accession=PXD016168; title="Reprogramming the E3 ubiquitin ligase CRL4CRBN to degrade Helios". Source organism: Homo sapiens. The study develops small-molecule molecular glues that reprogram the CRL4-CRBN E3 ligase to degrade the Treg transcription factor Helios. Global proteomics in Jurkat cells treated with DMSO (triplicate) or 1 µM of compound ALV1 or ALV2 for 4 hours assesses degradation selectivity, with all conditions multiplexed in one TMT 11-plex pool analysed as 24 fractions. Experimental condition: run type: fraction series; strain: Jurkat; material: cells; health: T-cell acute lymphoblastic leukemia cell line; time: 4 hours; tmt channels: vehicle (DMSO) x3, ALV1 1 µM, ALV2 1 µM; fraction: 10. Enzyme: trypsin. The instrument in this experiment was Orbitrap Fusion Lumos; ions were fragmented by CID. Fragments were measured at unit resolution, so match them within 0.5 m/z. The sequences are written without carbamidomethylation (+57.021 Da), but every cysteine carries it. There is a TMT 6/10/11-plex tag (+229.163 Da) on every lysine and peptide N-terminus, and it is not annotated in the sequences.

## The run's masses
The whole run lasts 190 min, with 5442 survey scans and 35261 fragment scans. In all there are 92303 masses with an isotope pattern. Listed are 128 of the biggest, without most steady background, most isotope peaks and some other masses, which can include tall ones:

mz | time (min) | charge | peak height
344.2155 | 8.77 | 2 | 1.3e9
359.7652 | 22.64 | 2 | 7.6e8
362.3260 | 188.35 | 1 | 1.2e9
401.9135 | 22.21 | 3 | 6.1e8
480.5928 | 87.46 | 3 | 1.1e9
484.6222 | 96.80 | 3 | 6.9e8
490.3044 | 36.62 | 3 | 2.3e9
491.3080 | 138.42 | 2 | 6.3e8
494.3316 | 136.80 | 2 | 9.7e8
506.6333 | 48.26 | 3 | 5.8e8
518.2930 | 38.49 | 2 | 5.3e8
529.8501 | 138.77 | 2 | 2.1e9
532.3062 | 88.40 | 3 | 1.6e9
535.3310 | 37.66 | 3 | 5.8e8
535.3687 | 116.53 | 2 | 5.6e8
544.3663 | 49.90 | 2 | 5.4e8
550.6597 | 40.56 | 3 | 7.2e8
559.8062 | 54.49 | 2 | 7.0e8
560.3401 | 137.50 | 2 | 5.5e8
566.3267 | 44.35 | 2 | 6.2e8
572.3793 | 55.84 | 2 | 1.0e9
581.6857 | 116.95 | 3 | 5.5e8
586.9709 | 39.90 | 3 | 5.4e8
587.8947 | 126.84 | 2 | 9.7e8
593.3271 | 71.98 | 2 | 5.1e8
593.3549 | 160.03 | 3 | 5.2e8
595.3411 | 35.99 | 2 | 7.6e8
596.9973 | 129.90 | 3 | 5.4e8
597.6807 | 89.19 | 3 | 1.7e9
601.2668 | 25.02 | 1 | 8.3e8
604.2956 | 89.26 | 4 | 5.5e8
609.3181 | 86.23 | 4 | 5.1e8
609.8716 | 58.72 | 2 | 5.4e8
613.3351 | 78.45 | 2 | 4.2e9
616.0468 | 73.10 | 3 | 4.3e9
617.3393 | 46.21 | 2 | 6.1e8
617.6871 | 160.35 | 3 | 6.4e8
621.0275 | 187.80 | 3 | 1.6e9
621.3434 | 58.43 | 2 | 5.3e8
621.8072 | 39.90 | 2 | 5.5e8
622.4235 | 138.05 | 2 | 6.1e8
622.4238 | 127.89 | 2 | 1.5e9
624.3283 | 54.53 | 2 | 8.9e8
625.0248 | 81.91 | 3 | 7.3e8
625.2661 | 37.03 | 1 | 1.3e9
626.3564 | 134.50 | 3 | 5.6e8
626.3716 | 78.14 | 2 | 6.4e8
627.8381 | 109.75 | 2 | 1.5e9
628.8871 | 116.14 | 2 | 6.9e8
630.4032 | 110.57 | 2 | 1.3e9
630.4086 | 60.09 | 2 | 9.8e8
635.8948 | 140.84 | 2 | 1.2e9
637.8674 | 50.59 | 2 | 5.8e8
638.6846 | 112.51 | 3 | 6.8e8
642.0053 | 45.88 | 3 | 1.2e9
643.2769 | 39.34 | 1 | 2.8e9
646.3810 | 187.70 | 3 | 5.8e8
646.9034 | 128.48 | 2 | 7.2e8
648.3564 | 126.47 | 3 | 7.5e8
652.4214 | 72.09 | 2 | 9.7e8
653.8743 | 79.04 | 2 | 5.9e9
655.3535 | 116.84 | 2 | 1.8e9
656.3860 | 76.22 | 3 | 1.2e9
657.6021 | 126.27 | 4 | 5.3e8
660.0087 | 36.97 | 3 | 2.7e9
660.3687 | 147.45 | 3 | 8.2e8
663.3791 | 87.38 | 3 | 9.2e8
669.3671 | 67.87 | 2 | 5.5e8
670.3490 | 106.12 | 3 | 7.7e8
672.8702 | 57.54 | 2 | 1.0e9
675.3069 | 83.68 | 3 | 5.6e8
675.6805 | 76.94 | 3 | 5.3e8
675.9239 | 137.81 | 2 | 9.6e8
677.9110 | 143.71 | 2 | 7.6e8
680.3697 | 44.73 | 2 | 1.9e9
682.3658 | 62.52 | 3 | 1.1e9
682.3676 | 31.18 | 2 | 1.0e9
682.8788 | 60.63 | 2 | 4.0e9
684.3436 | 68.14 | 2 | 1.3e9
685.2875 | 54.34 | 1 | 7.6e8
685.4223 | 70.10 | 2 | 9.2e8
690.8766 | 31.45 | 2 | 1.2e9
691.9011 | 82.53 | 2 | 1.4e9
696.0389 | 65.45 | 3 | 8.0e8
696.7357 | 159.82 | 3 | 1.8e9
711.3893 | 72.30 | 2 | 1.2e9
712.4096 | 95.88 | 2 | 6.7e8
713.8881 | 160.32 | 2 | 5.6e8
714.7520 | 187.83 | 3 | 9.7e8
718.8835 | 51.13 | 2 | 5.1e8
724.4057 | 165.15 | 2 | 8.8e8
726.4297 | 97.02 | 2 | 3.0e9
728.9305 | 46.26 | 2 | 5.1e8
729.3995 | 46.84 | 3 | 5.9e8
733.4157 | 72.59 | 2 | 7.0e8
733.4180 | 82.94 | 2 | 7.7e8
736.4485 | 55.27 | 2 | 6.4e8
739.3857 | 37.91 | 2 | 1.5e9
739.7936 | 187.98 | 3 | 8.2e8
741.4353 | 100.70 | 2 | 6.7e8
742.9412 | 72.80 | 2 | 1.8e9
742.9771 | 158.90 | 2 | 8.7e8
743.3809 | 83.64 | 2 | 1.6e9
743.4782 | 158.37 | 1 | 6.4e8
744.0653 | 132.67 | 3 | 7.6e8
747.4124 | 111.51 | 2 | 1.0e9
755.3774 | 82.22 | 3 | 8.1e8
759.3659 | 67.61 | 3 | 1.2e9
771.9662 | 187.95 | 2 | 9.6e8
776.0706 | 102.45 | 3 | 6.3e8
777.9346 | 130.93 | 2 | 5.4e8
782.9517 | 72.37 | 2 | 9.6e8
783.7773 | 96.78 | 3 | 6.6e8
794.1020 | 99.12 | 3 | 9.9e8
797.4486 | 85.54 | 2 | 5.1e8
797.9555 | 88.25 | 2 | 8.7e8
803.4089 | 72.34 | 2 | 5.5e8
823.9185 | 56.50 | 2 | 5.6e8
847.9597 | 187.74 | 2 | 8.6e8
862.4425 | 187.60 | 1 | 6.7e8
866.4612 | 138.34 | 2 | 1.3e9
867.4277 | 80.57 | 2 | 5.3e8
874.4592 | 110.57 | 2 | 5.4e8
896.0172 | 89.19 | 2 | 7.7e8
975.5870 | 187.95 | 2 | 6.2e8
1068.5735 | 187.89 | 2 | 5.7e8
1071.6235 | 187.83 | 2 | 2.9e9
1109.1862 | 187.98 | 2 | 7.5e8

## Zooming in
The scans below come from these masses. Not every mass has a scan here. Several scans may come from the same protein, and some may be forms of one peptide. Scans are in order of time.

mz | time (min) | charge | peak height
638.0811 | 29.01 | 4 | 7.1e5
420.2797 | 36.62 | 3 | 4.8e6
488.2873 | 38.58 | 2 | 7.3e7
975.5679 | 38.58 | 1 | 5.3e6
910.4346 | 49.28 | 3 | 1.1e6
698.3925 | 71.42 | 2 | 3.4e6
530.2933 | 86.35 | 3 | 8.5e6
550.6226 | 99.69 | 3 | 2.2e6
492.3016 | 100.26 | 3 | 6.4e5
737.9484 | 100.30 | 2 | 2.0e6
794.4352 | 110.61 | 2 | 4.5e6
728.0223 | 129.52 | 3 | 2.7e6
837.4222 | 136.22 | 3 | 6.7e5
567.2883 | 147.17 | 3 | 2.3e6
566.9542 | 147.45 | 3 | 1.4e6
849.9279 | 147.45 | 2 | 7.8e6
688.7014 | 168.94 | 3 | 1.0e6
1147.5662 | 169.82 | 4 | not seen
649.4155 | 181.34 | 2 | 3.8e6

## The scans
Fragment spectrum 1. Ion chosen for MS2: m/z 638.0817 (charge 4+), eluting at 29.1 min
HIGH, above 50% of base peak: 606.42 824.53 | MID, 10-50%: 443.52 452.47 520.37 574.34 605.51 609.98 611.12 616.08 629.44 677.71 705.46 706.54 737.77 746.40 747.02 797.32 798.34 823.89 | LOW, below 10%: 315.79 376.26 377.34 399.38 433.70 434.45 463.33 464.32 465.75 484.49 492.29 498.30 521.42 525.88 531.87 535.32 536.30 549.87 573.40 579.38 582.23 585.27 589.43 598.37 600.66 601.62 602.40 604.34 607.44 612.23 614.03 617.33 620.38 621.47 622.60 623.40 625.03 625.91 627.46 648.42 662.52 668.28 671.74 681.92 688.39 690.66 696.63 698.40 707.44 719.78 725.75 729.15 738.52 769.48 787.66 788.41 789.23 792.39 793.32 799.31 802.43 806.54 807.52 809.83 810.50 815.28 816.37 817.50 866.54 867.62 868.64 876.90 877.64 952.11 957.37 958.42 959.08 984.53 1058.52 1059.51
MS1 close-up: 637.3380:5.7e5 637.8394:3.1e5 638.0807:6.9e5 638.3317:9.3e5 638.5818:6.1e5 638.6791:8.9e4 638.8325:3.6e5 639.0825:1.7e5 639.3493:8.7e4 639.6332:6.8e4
Explained peaks: 376.26 (y1); 463.33 (y2); 520.37 (y3); 648.42 (y4); 705.46 (y5); 806.54 (y6); 452.47 (y7²⁺); 535.32 (b3); 957.37 (b6); 1058.52 (b7); 823.89 (b12²⁺); 677.71 (b16³⁺); 696.63 (b17³⁺); 606.42 (a4); 746.40 (y12²⁺ or b11-H2O²⁺); 797.32 (b5 or y13²⁺); 377.34 (y1 13C); 464.32 (y2 13C); 521.42 (y3 13C); 536.30 (b3 13C); 706.54 (y5 13C); 807.52 (y6 13C)
Top candidate: SMSVYCTPTRPHPTGQGSK [firm, 99%]
From: Sarcoplasmic/endoplasmic reticulum calcium ATPase 3 (ATP2A3, Q93084)

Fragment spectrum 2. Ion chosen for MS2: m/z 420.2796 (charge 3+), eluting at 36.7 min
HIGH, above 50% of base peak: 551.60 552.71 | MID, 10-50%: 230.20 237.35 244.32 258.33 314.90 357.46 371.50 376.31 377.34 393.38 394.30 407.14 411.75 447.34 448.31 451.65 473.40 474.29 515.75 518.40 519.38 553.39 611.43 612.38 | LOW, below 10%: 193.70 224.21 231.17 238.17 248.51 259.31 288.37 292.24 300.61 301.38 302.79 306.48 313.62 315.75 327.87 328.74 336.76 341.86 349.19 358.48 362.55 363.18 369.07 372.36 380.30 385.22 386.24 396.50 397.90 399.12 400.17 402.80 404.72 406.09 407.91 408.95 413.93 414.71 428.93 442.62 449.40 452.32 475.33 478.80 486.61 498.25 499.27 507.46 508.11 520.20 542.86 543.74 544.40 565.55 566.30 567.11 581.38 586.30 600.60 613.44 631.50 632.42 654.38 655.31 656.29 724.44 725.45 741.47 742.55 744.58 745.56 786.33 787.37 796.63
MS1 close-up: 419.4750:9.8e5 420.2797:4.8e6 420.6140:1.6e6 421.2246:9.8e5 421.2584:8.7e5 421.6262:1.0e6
Explained peaks: 376.31 (y1); 447.34 (y2); 518.40 (y3); 631.50 (y4); 744.58 (y5); 258.33 (b2²⁺); 314.90 (b3²⁺); 371.50 (b4²⁺); 407.14 (b5²⁺); 442.62 (b6²⁺); 498.25 (b2-NH3); 611.43 (b3-NH3); 414.71 (precursor-H2O³⁺)
Top candidate: RELLAAK [firm, 99%]
From: Spliceosome-associated protein CWC27 homolog (CWC27, Q6UX04) (or a close relative)

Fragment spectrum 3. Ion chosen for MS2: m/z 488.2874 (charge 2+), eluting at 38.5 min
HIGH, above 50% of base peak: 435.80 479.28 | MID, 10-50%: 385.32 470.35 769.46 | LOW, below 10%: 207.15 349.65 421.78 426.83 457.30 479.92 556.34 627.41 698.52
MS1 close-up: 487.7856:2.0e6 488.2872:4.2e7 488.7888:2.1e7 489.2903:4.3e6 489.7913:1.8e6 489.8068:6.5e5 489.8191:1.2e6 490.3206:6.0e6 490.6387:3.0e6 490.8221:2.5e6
Explained peaks: 207.15 (y2); 457.30 (b3); 556.34 (b4); 627.41 (b5); 698.52 (b6); 769.46 (b7); 479.28 (precursor-H2O²⁺)
Top candidate: VGAVAAATS [firm, 99%]
From: Polyadenylate-binding protein 4 (PABPC4, Q13310)

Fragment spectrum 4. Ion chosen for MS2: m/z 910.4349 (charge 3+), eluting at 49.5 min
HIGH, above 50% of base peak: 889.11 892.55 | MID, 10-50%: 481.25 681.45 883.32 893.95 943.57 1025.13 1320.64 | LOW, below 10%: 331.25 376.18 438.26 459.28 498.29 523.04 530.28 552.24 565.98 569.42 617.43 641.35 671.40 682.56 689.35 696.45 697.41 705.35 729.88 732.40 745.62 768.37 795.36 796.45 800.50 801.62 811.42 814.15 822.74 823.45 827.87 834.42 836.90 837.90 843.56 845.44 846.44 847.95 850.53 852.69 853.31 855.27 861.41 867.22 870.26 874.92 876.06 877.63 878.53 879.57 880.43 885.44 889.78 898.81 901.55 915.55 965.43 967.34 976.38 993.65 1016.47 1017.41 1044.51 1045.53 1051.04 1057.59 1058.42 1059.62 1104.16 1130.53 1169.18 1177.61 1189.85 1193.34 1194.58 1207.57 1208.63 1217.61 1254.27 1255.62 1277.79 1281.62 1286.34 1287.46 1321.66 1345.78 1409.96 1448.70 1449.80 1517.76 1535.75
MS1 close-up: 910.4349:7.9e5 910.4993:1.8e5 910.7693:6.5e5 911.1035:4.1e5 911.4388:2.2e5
Explained peaks: 681.45 (y4); 796.45 (y5); 943.57 (y6); 1057.59 (y7); 1194.58 (y8); 1281.62 (y9); 843.56 (y12²⁺); 965.43 (y14²⁺); 671.40 (b4); 915.55 (b6); 1044.51 (b7); 1207.57 (b8); 1320.64 (b9); 1448.70 (b10); 1535.75 (b11); 768.37 (b11²⁺); 836.90 (b12²⁺); 893.95 (b13²⁺); 1025.13 (b15²⁺); 1104.16 (b17²⁺); 1517.76 (b11-H2O); 682.56 (y4 13C); 1045.53 (b7 13C); 1058.42 (y7 13C); 1208.63 (b8 13C); 1321.66 (b9 13C); 1449.80 (b10 13C)
Top candidate: QNAQEDEYIQSHNFDSAM[Oxidation]K [firm, 99%]
From: Ral GTPase-activating protein subunit alpha-2 (RALGAPA2, Q2PPJ7)

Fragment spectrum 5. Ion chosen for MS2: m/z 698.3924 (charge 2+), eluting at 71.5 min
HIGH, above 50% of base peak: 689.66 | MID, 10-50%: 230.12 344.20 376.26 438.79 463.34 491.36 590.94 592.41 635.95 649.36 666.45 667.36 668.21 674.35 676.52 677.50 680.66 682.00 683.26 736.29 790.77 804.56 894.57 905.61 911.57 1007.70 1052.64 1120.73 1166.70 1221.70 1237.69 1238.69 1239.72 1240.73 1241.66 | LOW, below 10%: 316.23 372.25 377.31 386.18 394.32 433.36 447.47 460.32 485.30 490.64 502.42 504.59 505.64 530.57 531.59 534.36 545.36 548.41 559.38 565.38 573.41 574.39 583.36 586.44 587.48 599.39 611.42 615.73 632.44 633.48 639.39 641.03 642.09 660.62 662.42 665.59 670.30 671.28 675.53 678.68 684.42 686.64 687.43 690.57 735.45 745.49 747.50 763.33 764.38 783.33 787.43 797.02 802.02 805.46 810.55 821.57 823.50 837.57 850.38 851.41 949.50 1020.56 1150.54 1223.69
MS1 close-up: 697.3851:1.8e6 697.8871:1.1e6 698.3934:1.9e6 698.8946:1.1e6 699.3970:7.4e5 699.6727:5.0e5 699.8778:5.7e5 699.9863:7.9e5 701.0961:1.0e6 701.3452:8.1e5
Explained peaks: 502.42 (y4); 573.41 (y5); 660.62 (y6); 747.50 (y7); 804.56 (y8); 905.61 (y9); 1052.64 (y10); 344.20 (b1); 491.36 (b2); 592.41 (b3); 649.36 (b4); 823.50 (b6); 894.57 (b7); 1007.70 (b8); 1120.73 (b9); 1221.70 (b10); 372.25 (y3-NH3); 485.30 (y4-NH3); 787.43 (y8-NH3); 574.39 (b3-H2O); 632.44 (b4-NH3); 316.23 (a1); 463.34 (a2); 689.66 (precursor-H2O²⁺)
Top candidate: NFTGSSALLTR [firm, 99%]
From: Trifunctional enzyme subunit alpha, mitochondrial (HADHA, P40939)

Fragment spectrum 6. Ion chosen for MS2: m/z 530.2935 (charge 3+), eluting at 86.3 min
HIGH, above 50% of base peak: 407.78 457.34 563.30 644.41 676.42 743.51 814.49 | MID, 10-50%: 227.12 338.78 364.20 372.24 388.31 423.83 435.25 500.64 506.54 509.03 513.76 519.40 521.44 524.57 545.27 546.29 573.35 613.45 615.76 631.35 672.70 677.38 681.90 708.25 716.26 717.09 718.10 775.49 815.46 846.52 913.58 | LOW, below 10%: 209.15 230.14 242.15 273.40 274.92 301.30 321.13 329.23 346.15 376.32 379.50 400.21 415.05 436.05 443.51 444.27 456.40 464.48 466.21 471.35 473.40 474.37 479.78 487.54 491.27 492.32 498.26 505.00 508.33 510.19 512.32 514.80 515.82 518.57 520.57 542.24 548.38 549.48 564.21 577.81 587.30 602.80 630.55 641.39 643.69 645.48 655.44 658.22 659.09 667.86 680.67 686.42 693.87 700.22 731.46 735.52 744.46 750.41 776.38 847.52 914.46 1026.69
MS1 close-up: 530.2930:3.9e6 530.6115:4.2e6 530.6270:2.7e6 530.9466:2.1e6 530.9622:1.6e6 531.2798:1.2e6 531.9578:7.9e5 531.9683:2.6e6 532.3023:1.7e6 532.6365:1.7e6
Explained peaks: 227.12 (y2); 364.20 (y3); 435.25 (y4); 563.30 (y5); 676.42 (y6); 338.78 (y6²⁺); 775.49 (y7); 388.31 (y7²⁺); 846.52 (y8); 423.83 (y8²⁺); 473.40 (y9²⁺); 509.03 (y10²⁺); 329.23 (b1); 444.27 (b2); 644.41 (b4); 743.51 (b5); 814.49 (b6); 407.78 (b6²⁺); 913.58 (b7); 457.34 (b7²⁺); 1026.69 (b8); 513.76 (b8²⁺); 613.45 (b10²⁺); 681.90 (b11²⁺); 546.29 (y5-NH3); 301.30 (a1); 545.27 (y5-H2O or a3); 573.35 (b3 or y11²⁺); 524.57 (precursor-H2O³⁺); 436.05 (y4 13C); 564.21 (y5 13C); 645.48 (b4 13C); 677.38 (y6 13C); 744.46 (b5 13C); 776.38 (y7 13C); 815.46 (b6 13C); 847.52 (y8 13C); 914.46 (b7 13C)
Top candidate: VDEAVAVLQAHHA [firm, 99%]
From: Polyadenylate-binding protein 4 (PABPC4, Q13310)

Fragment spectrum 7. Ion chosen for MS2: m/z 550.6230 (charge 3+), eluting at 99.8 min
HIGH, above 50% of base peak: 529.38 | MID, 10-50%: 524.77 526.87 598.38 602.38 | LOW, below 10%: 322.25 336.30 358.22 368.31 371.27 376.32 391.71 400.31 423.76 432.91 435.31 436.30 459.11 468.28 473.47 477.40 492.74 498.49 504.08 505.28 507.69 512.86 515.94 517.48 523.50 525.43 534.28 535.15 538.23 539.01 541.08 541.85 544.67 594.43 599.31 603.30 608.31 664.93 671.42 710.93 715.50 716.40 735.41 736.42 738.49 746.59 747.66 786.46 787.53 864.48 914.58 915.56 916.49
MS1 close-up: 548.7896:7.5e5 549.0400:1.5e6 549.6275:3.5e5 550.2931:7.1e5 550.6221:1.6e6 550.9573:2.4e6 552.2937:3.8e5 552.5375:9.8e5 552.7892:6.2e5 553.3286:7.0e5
Explained peaks: 435.31 (y3); 598.38 (y4); 735.41 (y5); 368.31 (y5²⁺); 864.48 (y6); 432.91 (y6²⁺); 468.28 (y7²⁺); 524.77 (y8²⁺); 602.38 (b4); 715.50 (b5); 786.46 (b6); 915.56 (b7); 526.87 (b8²⁺); 608.31 (b9²⁺); 664.93 (b10²⁺); 738.49 (b11²⁺); 436.30 (y3 13C); 599.31 (y4 13C); 603.30 (b4 13C); 716.40 (b5 13C); 736.42 (y5 13C); 787.53 (b6 13C); 916.49 (b7 13C)
Top candidate: GISDLAQ[Deamidated]HYLM[Oxidation]R [firm, 99%]
From: T-complex protein 1 subunit gamma (CCT3, P49368)

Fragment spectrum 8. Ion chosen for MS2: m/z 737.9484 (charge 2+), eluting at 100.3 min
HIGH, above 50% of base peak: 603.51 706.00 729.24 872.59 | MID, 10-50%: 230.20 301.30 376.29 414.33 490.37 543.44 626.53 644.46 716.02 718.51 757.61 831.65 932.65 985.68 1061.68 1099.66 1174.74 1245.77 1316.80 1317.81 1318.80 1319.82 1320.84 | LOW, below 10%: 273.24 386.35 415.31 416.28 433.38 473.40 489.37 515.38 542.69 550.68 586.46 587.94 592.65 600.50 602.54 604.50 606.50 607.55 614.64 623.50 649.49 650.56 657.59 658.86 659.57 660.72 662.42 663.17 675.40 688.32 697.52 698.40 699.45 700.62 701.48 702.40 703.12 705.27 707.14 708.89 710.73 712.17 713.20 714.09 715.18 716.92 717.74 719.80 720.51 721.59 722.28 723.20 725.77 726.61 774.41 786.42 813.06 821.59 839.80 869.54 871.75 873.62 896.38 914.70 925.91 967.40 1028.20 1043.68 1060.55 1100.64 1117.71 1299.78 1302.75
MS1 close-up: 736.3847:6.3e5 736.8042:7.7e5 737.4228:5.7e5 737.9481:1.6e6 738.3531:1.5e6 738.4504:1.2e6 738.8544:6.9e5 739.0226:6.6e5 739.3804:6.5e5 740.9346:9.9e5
Explained peaks: 376.29 (y1); 490.37 (y2); 603.51 (y3); 718.51 (y4); 831.65 (y5); 932.65 (y6); 1061.68 (y7); 1174.74 (y8); 587.94 (y8²⁺); 301.30 (b1); 414.33 (b2); 543.44 (b3); 644.46 (b4); 757.61 (b5); 872.59 (b6); 985.68 (b7); 1099.66 (b8); 473.40 (y2-NH3); 586.46 (y3-NH3); 701.48 (y4-NH3); 914.70 (y6-H2O); 1043.68 (y7-H2O); 626.53 (b4-H2O); 273.24 (a1); 386.35 (a2); 515.38 (a3); 729.24 (precursor-H2O²⁺); 415.31 (b2 13C); 604.50 (y3 13C); 873.62 (b6 13C); 1100.64 (b8 13C)
Top candidate: ALETIDINK [firm, 99%]
From: Splicing factor 3A subunit 2 (SF3A2, Q15428)

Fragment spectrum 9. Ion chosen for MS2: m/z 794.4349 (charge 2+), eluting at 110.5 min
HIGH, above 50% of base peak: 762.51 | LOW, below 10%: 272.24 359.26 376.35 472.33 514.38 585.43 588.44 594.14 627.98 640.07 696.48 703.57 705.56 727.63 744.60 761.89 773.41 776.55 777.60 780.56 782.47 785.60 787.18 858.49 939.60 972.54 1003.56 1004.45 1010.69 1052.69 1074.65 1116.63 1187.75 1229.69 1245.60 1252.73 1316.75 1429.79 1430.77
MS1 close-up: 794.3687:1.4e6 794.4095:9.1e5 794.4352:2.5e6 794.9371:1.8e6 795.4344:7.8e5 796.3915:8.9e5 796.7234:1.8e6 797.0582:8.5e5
Explained peaks: 272.24 (y2); 514.38 (y4); 1003.56 (y9); 472.33 (b2); 585.43 (b3); 1074.65 (b8); 1187.75 (b9); 1316.75 (b10); 785.60 (precursor-H2O²⁺); 1004.45 (y9 13C)
Top candidate: EIIGGM[Oxidation]LDIEPR [firm, 99%]
From: CWF19-like protein 2 (CWF19L2, Q2TBE0)

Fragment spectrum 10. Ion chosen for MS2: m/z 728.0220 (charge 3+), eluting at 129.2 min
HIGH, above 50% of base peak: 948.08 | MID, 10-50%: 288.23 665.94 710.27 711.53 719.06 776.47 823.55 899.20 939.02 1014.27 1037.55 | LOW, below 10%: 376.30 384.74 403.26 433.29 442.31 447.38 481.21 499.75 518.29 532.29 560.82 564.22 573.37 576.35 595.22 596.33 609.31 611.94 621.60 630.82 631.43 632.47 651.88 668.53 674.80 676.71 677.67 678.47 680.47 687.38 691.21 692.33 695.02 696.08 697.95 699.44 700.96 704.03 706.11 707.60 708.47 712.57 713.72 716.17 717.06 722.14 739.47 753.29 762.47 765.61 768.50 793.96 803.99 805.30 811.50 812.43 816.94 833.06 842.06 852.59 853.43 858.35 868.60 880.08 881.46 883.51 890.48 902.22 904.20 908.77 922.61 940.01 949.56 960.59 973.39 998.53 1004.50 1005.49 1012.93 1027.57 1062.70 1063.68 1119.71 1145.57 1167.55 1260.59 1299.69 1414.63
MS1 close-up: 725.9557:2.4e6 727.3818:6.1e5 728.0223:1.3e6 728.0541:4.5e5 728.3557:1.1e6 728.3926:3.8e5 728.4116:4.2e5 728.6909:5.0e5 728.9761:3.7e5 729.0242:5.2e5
Explained peaks: 288.23 (y2); 403.26 (y3); 518.29 (y4); 631.43 (y5); 768.50 (y6); 883.51 (y7); 998.53 (y8); 1145.57 (y9); 573.37 (y9²⁺); 1260.59 (y10); 630.82 (y10²⁺); 680.47 (y11²⁺); 609.31 (b3); 710.27 (b4); 823.55 (b5); 922.61 (b6); 1037.55 (b7); 1299.69 (b9); 1414.63 (b10); 776.47 (b11²⁺); 833.06 (b12²⁺); 890.48 (b13²⁺); 948.08 (b14²⁺); 1004.50 (b15²⁺); 939.02 (b14-H2O²⁺); 632.47 (y5 13C)
Top candidate: SYETLVDFDN[Deamidated]HLDDIR [firm, 99%]
From: ER membrane protein complex subunit 8 (EMC8, O43402)

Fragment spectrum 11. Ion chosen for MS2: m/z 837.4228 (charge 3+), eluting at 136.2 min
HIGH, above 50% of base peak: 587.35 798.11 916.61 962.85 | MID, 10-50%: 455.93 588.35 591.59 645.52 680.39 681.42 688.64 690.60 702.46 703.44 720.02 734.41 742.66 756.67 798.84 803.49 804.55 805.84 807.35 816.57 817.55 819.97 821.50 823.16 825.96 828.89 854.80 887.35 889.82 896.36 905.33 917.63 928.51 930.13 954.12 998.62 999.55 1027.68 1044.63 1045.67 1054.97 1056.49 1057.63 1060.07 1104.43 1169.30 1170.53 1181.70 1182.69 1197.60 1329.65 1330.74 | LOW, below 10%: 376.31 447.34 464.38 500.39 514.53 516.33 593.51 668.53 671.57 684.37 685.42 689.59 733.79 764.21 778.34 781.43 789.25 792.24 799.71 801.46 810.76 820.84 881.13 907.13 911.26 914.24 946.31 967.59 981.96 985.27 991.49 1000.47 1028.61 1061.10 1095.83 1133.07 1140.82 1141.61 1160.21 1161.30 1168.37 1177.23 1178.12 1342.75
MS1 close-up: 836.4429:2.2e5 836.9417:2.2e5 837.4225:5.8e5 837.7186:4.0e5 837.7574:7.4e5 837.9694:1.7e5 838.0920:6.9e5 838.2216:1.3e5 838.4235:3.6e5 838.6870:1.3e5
Explained peaks: 516.33 (y4); 587.35 (y5); 702.46 (y6); 803.49 (y7); 916.61 (y8); 1044.63 (y9); 1181.70 (y10); 591.59 (y10²⁺); 671.57 (y11²⁺); 756.67 (y13²⁺); 792.24 (y14²⁺); 464.38 (b2); 680.39 (b4); 781.43 (b5); 928.51 (b6); 1056.49 (b8); 1329.65 (b10); 798.11 (b12²⁺); 962.85 (b15²⁺); 684.37 (y6-H2O); 685.42 (y6-NH3); 907.13 (y16-H2O²⁺); 588.35 (y5 13C); 703.44 (y6 13C); 917.63 (y8 13C); 1182.69 (y10 13C); 1330.74 (b10 13C)
Top candidate: YATDTFAGLCHQLTN[Deamidated]ALVER [firm, 98%]
From: COP9 signalosome complex subunit 3 (COPS3, Q9UNS2)

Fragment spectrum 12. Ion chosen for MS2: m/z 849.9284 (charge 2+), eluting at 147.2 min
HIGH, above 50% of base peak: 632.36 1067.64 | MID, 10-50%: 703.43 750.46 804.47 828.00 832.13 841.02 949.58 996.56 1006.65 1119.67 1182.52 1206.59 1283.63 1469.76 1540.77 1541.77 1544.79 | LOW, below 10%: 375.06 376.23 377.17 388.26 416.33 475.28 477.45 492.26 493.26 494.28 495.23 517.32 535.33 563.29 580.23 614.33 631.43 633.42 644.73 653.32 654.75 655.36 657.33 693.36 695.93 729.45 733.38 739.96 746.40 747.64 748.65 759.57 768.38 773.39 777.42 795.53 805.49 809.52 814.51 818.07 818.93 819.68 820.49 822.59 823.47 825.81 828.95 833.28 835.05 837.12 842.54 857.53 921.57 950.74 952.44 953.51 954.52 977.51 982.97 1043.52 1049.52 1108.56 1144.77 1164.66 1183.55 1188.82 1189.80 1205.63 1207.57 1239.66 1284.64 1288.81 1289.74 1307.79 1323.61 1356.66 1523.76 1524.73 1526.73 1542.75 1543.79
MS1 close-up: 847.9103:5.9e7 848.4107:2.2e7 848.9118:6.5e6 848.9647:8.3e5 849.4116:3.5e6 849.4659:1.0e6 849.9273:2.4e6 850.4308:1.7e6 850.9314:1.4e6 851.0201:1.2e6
Explained peaks: 493.26 (y4); 580.23 (y5); 693.36 (y6); 750.46 (y7); 996.56 (y9); 1067.64 (y10); 1182.52 (y11); 1283.63 (y12); 416.33 (b1); 517.32 (b2); 632.36 (b3); 703.43 (b4); 949.58 (b6); 1006.65 (b7); 1119.67 (b8); 1206.59 (b9); 1307.79 (b10); 1524.73 (b12); 475.28 (y4-H2O); 563.29 (y5-NH3); 733.38 (y7-NH3); 1049.52 (y10-H2O); 1164.66 (y11-H2O); 614.33 (b3-H2O); 388.26 (a1); 822.59 (a5); 921.57 (a6); 841.02 (precursor-H2O²⁺); 494.28 (y4 13C); 633.42 (b3 13C); 950.74 (b6 13C); 1183.55 (y11 13C); 1207.57 (b9 13C); 1284.64 (y12 13C)
Top candidate: WTDAFVGLSTCGR [firm, 99%]
From: Carbohydrate deacetylase (YDJC, A8MPS7)

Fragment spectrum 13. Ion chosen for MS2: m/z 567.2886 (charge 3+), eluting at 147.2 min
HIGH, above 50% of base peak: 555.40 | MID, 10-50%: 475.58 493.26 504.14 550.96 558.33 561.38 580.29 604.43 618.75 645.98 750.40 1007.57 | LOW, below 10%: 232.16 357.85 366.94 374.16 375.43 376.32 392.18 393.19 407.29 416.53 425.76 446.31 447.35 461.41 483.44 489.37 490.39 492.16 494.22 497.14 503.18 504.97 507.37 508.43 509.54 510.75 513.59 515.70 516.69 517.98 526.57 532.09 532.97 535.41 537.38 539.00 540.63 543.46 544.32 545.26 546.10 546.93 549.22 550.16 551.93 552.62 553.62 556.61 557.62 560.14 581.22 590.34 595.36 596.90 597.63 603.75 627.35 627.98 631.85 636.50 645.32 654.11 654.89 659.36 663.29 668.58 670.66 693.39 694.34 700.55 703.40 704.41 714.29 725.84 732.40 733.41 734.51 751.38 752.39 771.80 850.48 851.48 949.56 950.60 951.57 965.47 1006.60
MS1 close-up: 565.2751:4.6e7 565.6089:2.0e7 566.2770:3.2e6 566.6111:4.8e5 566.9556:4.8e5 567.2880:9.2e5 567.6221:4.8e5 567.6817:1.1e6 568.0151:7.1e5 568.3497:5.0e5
Explained peaks: 392.18 (y3); 493.26 (y4); 580.29 (y5); 693.39 (y6); 750.40 (y7); 703.40 (b4); 850.48 (b5); 949.56 (b6); 475.58 (b6²⁺); 1006.60 (b7); 504.14 (b7²⁺); 489.37 (a2); 561.38 (precursor-H2O³⁺); 393.19 (y3 13C); 494.22 (y4 13C)
Top candidate: WTDAFVGLSTCGR at M+1 [firm, 99%]
From: Carbohydrate deacetylase (YDJC, A8MPS7)

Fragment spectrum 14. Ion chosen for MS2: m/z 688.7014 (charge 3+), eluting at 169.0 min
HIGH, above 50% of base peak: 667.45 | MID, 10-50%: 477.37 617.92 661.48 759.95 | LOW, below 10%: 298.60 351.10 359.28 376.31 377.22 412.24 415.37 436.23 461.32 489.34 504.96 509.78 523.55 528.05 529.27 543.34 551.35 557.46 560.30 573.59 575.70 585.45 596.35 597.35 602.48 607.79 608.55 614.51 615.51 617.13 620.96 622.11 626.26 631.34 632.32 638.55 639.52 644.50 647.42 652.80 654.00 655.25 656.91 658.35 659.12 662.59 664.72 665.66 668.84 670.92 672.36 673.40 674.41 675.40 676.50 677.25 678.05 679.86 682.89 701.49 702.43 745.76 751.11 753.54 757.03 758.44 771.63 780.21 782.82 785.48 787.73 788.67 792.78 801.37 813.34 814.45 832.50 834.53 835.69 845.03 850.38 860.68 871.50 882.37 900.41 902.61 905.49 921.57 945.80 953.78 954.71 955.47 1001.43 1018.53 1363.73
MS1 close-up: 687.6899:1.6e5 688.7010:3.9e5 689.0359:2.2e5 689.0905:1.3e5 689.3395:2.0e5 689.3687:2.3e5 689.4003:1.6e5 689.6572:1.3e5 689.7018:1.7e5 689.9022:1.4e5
Explained peaks: 376.31 (y1); 477.37 (y2); 614.51 (y3); 701.49 (y4); 832.50 (y5); 654.00 (y9²⁺); 860.68 (y13²⁺); 758.44 (b5); 871.50 (b6); 1018.53 (b7); 509.78 (b7²⁺); 560.30 (b8²⁺); 1363.73 (b10); 845.03 (b13²⁺); 377.22 (y1 13C); 615.51 (y3 13C); 702.43 (y4 13C)
Top candidate: DLANDIM[Oxidation]TLMSHTK [firm, 99%]
From: AP-3 complex subunit delta-1 (AP3D1, O14617)

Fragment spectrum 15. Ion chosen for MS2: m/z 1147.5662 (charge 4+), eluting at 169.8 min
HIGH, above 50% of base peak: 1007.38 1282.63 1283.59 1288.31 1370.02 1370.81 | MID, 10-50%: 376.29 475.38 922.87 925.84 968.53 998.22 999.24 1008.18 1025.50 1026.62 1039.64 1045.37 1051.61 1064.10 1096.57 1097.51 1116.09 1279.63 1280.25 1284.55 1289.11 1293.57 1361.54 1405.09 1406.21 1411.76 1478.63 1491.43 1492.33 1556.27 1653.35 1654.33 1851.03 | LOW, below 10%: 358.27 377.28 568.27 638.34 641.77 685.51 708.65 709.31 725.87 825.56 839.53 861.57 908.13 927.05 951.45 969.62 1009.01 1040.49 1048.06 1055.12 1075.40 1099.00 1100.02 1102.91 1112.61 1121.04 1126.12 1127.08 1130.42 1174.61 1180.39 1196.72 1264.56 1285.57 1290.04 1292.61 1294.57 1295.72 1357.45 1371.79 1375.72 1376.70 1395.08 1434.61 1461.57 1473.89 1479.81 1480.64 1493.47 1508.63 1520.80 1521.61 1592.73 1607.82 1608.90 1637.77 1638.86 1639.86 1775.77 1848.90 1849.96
Explained peaks: 376.29 (y1); 475.38 (y2); 638.34 (y3); 839.53 (y5); 968.53 (y6); 1039.64 (y7); 1370.02 (y22²⁺); 1405.09 (y23²⁺); 1491.43 (y25²⁺); 1653.35 (y28²⁺); 825.56 (b6); 1025.50 (b8); 1096.57 (b9); 1282.63 (b11); 1478.63 (b13); 1288.31 (b23²⁺); 951.45 (y6-NH3); 1264.56 (b11-H2O); 1007.38 (y16²⁺ or b8-H2O); 1361.54 (b12-H2O or y22-NH3²⁺); 377.28 (y1 13C); 969.62 (y6 13C); 1040.49 (y7 13C); 1283.59 (b11 13C); 1479.81 (b13 13C)
Top candidate: QPPGSEEAAGEPVQN[Deamidated]GAPEEEQLPPESSYSLLAENSYVK [fair, 70%]; alternatively QPPGSEEAAGEPVQ[Deamidated]NGAPEEEQLPPESSYSLLAENSYVK [speculative, 5%]
From: AP-3 complex subunit delta-1 (AP3D1, O14617), if the peptide is right

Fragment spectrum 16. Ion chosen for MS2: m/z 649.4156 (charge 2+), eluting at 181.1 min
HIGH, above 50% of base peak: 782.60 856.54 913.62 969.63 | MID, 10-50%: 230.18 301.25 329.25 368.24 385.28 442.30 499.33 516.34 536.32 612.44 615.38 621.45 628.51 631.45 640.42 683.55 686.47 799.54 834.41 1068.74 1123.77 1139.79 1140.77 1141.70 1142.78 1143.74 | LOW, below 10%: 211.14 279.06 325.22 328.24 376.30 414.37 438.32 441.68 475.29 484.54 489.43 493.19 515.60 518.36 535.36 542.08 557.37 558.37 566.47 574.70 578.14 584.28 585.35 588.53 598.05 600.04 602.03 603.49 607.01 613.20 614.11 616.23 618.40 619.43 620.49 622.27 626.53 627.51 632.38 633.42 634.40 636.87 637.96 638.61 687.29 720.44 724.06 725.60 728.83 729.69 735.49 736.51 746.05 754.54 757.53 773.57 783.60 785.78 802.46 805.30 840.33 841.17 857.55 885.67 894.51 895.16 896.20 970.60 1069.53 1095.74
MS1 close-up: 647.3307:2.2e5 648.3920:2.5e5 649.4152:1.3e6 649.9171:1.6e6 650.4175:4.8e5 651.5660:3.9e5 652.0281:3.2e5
Explained peaks: 385.28 (y3); 516.34 (y4); 615.38 (y5); 686.47 (y6); 799.54 (y7); 856.54 (y8); 969.63 (y9); 329.25 (b1); 442.30 (b2); 612.44 (b4); 683.55 (b5); 782.60 (b6); 913.62 (b7); 1123.77 (b9); 368.24 (y3-NH3); 301.25 (a1); 414.37 (a2); 499.33 (b3 or y4-NH3); 640.42 (precursor-H2O²⁺); 616.23 (y5 13C); 687.29 (y6 13C); 783.60 (b6 13C); 857.55 (y8 13C); 970.60 (y9 13C)
Top candidate: VLGLAVMPLR [firm, 99%]
From: Protein unc-13 homolog B (UNC13B, O14795)

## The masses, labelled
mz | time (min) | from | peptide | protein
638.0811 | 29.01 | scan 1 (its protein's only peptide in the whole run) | SMSVYCTPTRPHPTGQGSK | ATP2A3 (rests on one peptide)
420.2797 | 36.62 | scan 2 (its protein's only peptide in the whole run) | RELLAAK | CWC27 (or a close relative) (rests on one peptide)
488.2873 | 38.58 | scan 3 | VGAVAAATS | PABPC4
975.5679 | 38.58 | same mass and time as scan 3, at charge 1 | VGAVAAATS | PABPC4
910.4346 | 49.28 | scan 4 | QNAQEDEYIQSHNFDSAM[Oxidation]K | RALGAPA2
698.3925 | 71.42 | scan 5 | NFTGSSALLTR | HADHA
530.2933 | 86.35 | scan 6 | VDEAVAVLQAHHA | PABPC4
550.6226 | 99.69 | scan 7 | GISDLAQ[Deamidated]HYLM[Oxidation]R | CCT3
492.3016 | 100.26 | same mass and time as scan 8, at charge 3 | ALETIDINK | SF3A2
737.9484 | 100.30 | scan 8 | ALETIDINK | SF3A2
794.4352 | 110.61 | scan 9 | EIIGGM[Oxidation]LDIEPR | CWF19L2
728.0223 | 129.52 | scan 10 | SYETLVDFDN[Deamidated]HLDDIR | EMC8
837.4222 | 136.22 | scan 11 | YATDTFAGLCHQLTN[Deamidated]ALVER | COPS3
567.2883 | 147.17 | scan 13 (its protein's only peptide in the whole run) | WTDAFVGLSTCGR at M+1 | YDJC (rests on one peptide)
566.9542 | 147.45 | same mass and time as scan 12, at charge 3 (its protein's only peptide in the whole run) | WTDAFVGLSTCGR | YDJC (rests on one peptide)
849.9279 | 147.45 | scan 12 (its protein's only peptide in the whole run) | WTDAFVGLSTCGR | YDJC (rests on one peptide)
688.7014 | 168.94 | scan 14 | DLANDIM[Oxidation]TLMSHTK | AP3D1
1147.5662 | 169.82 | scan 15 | QPPGSEEAAGEPVQN[Deamidated]GAPEEEQLPPESSYSLLAENSYVK (uncertain) | AP3D1, if the peptide is right
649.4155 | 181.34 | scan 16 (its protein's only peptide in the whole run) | VLGLAVMPLR | UNC13B (rests on one peptide)

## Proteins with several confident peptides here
- Scans 3 and 6: 2 peptides of Polyadenylate-binding protein 4 (PABPC4, Q13310). These scans cover residues 616-628 and 636-644 of its 644 residues.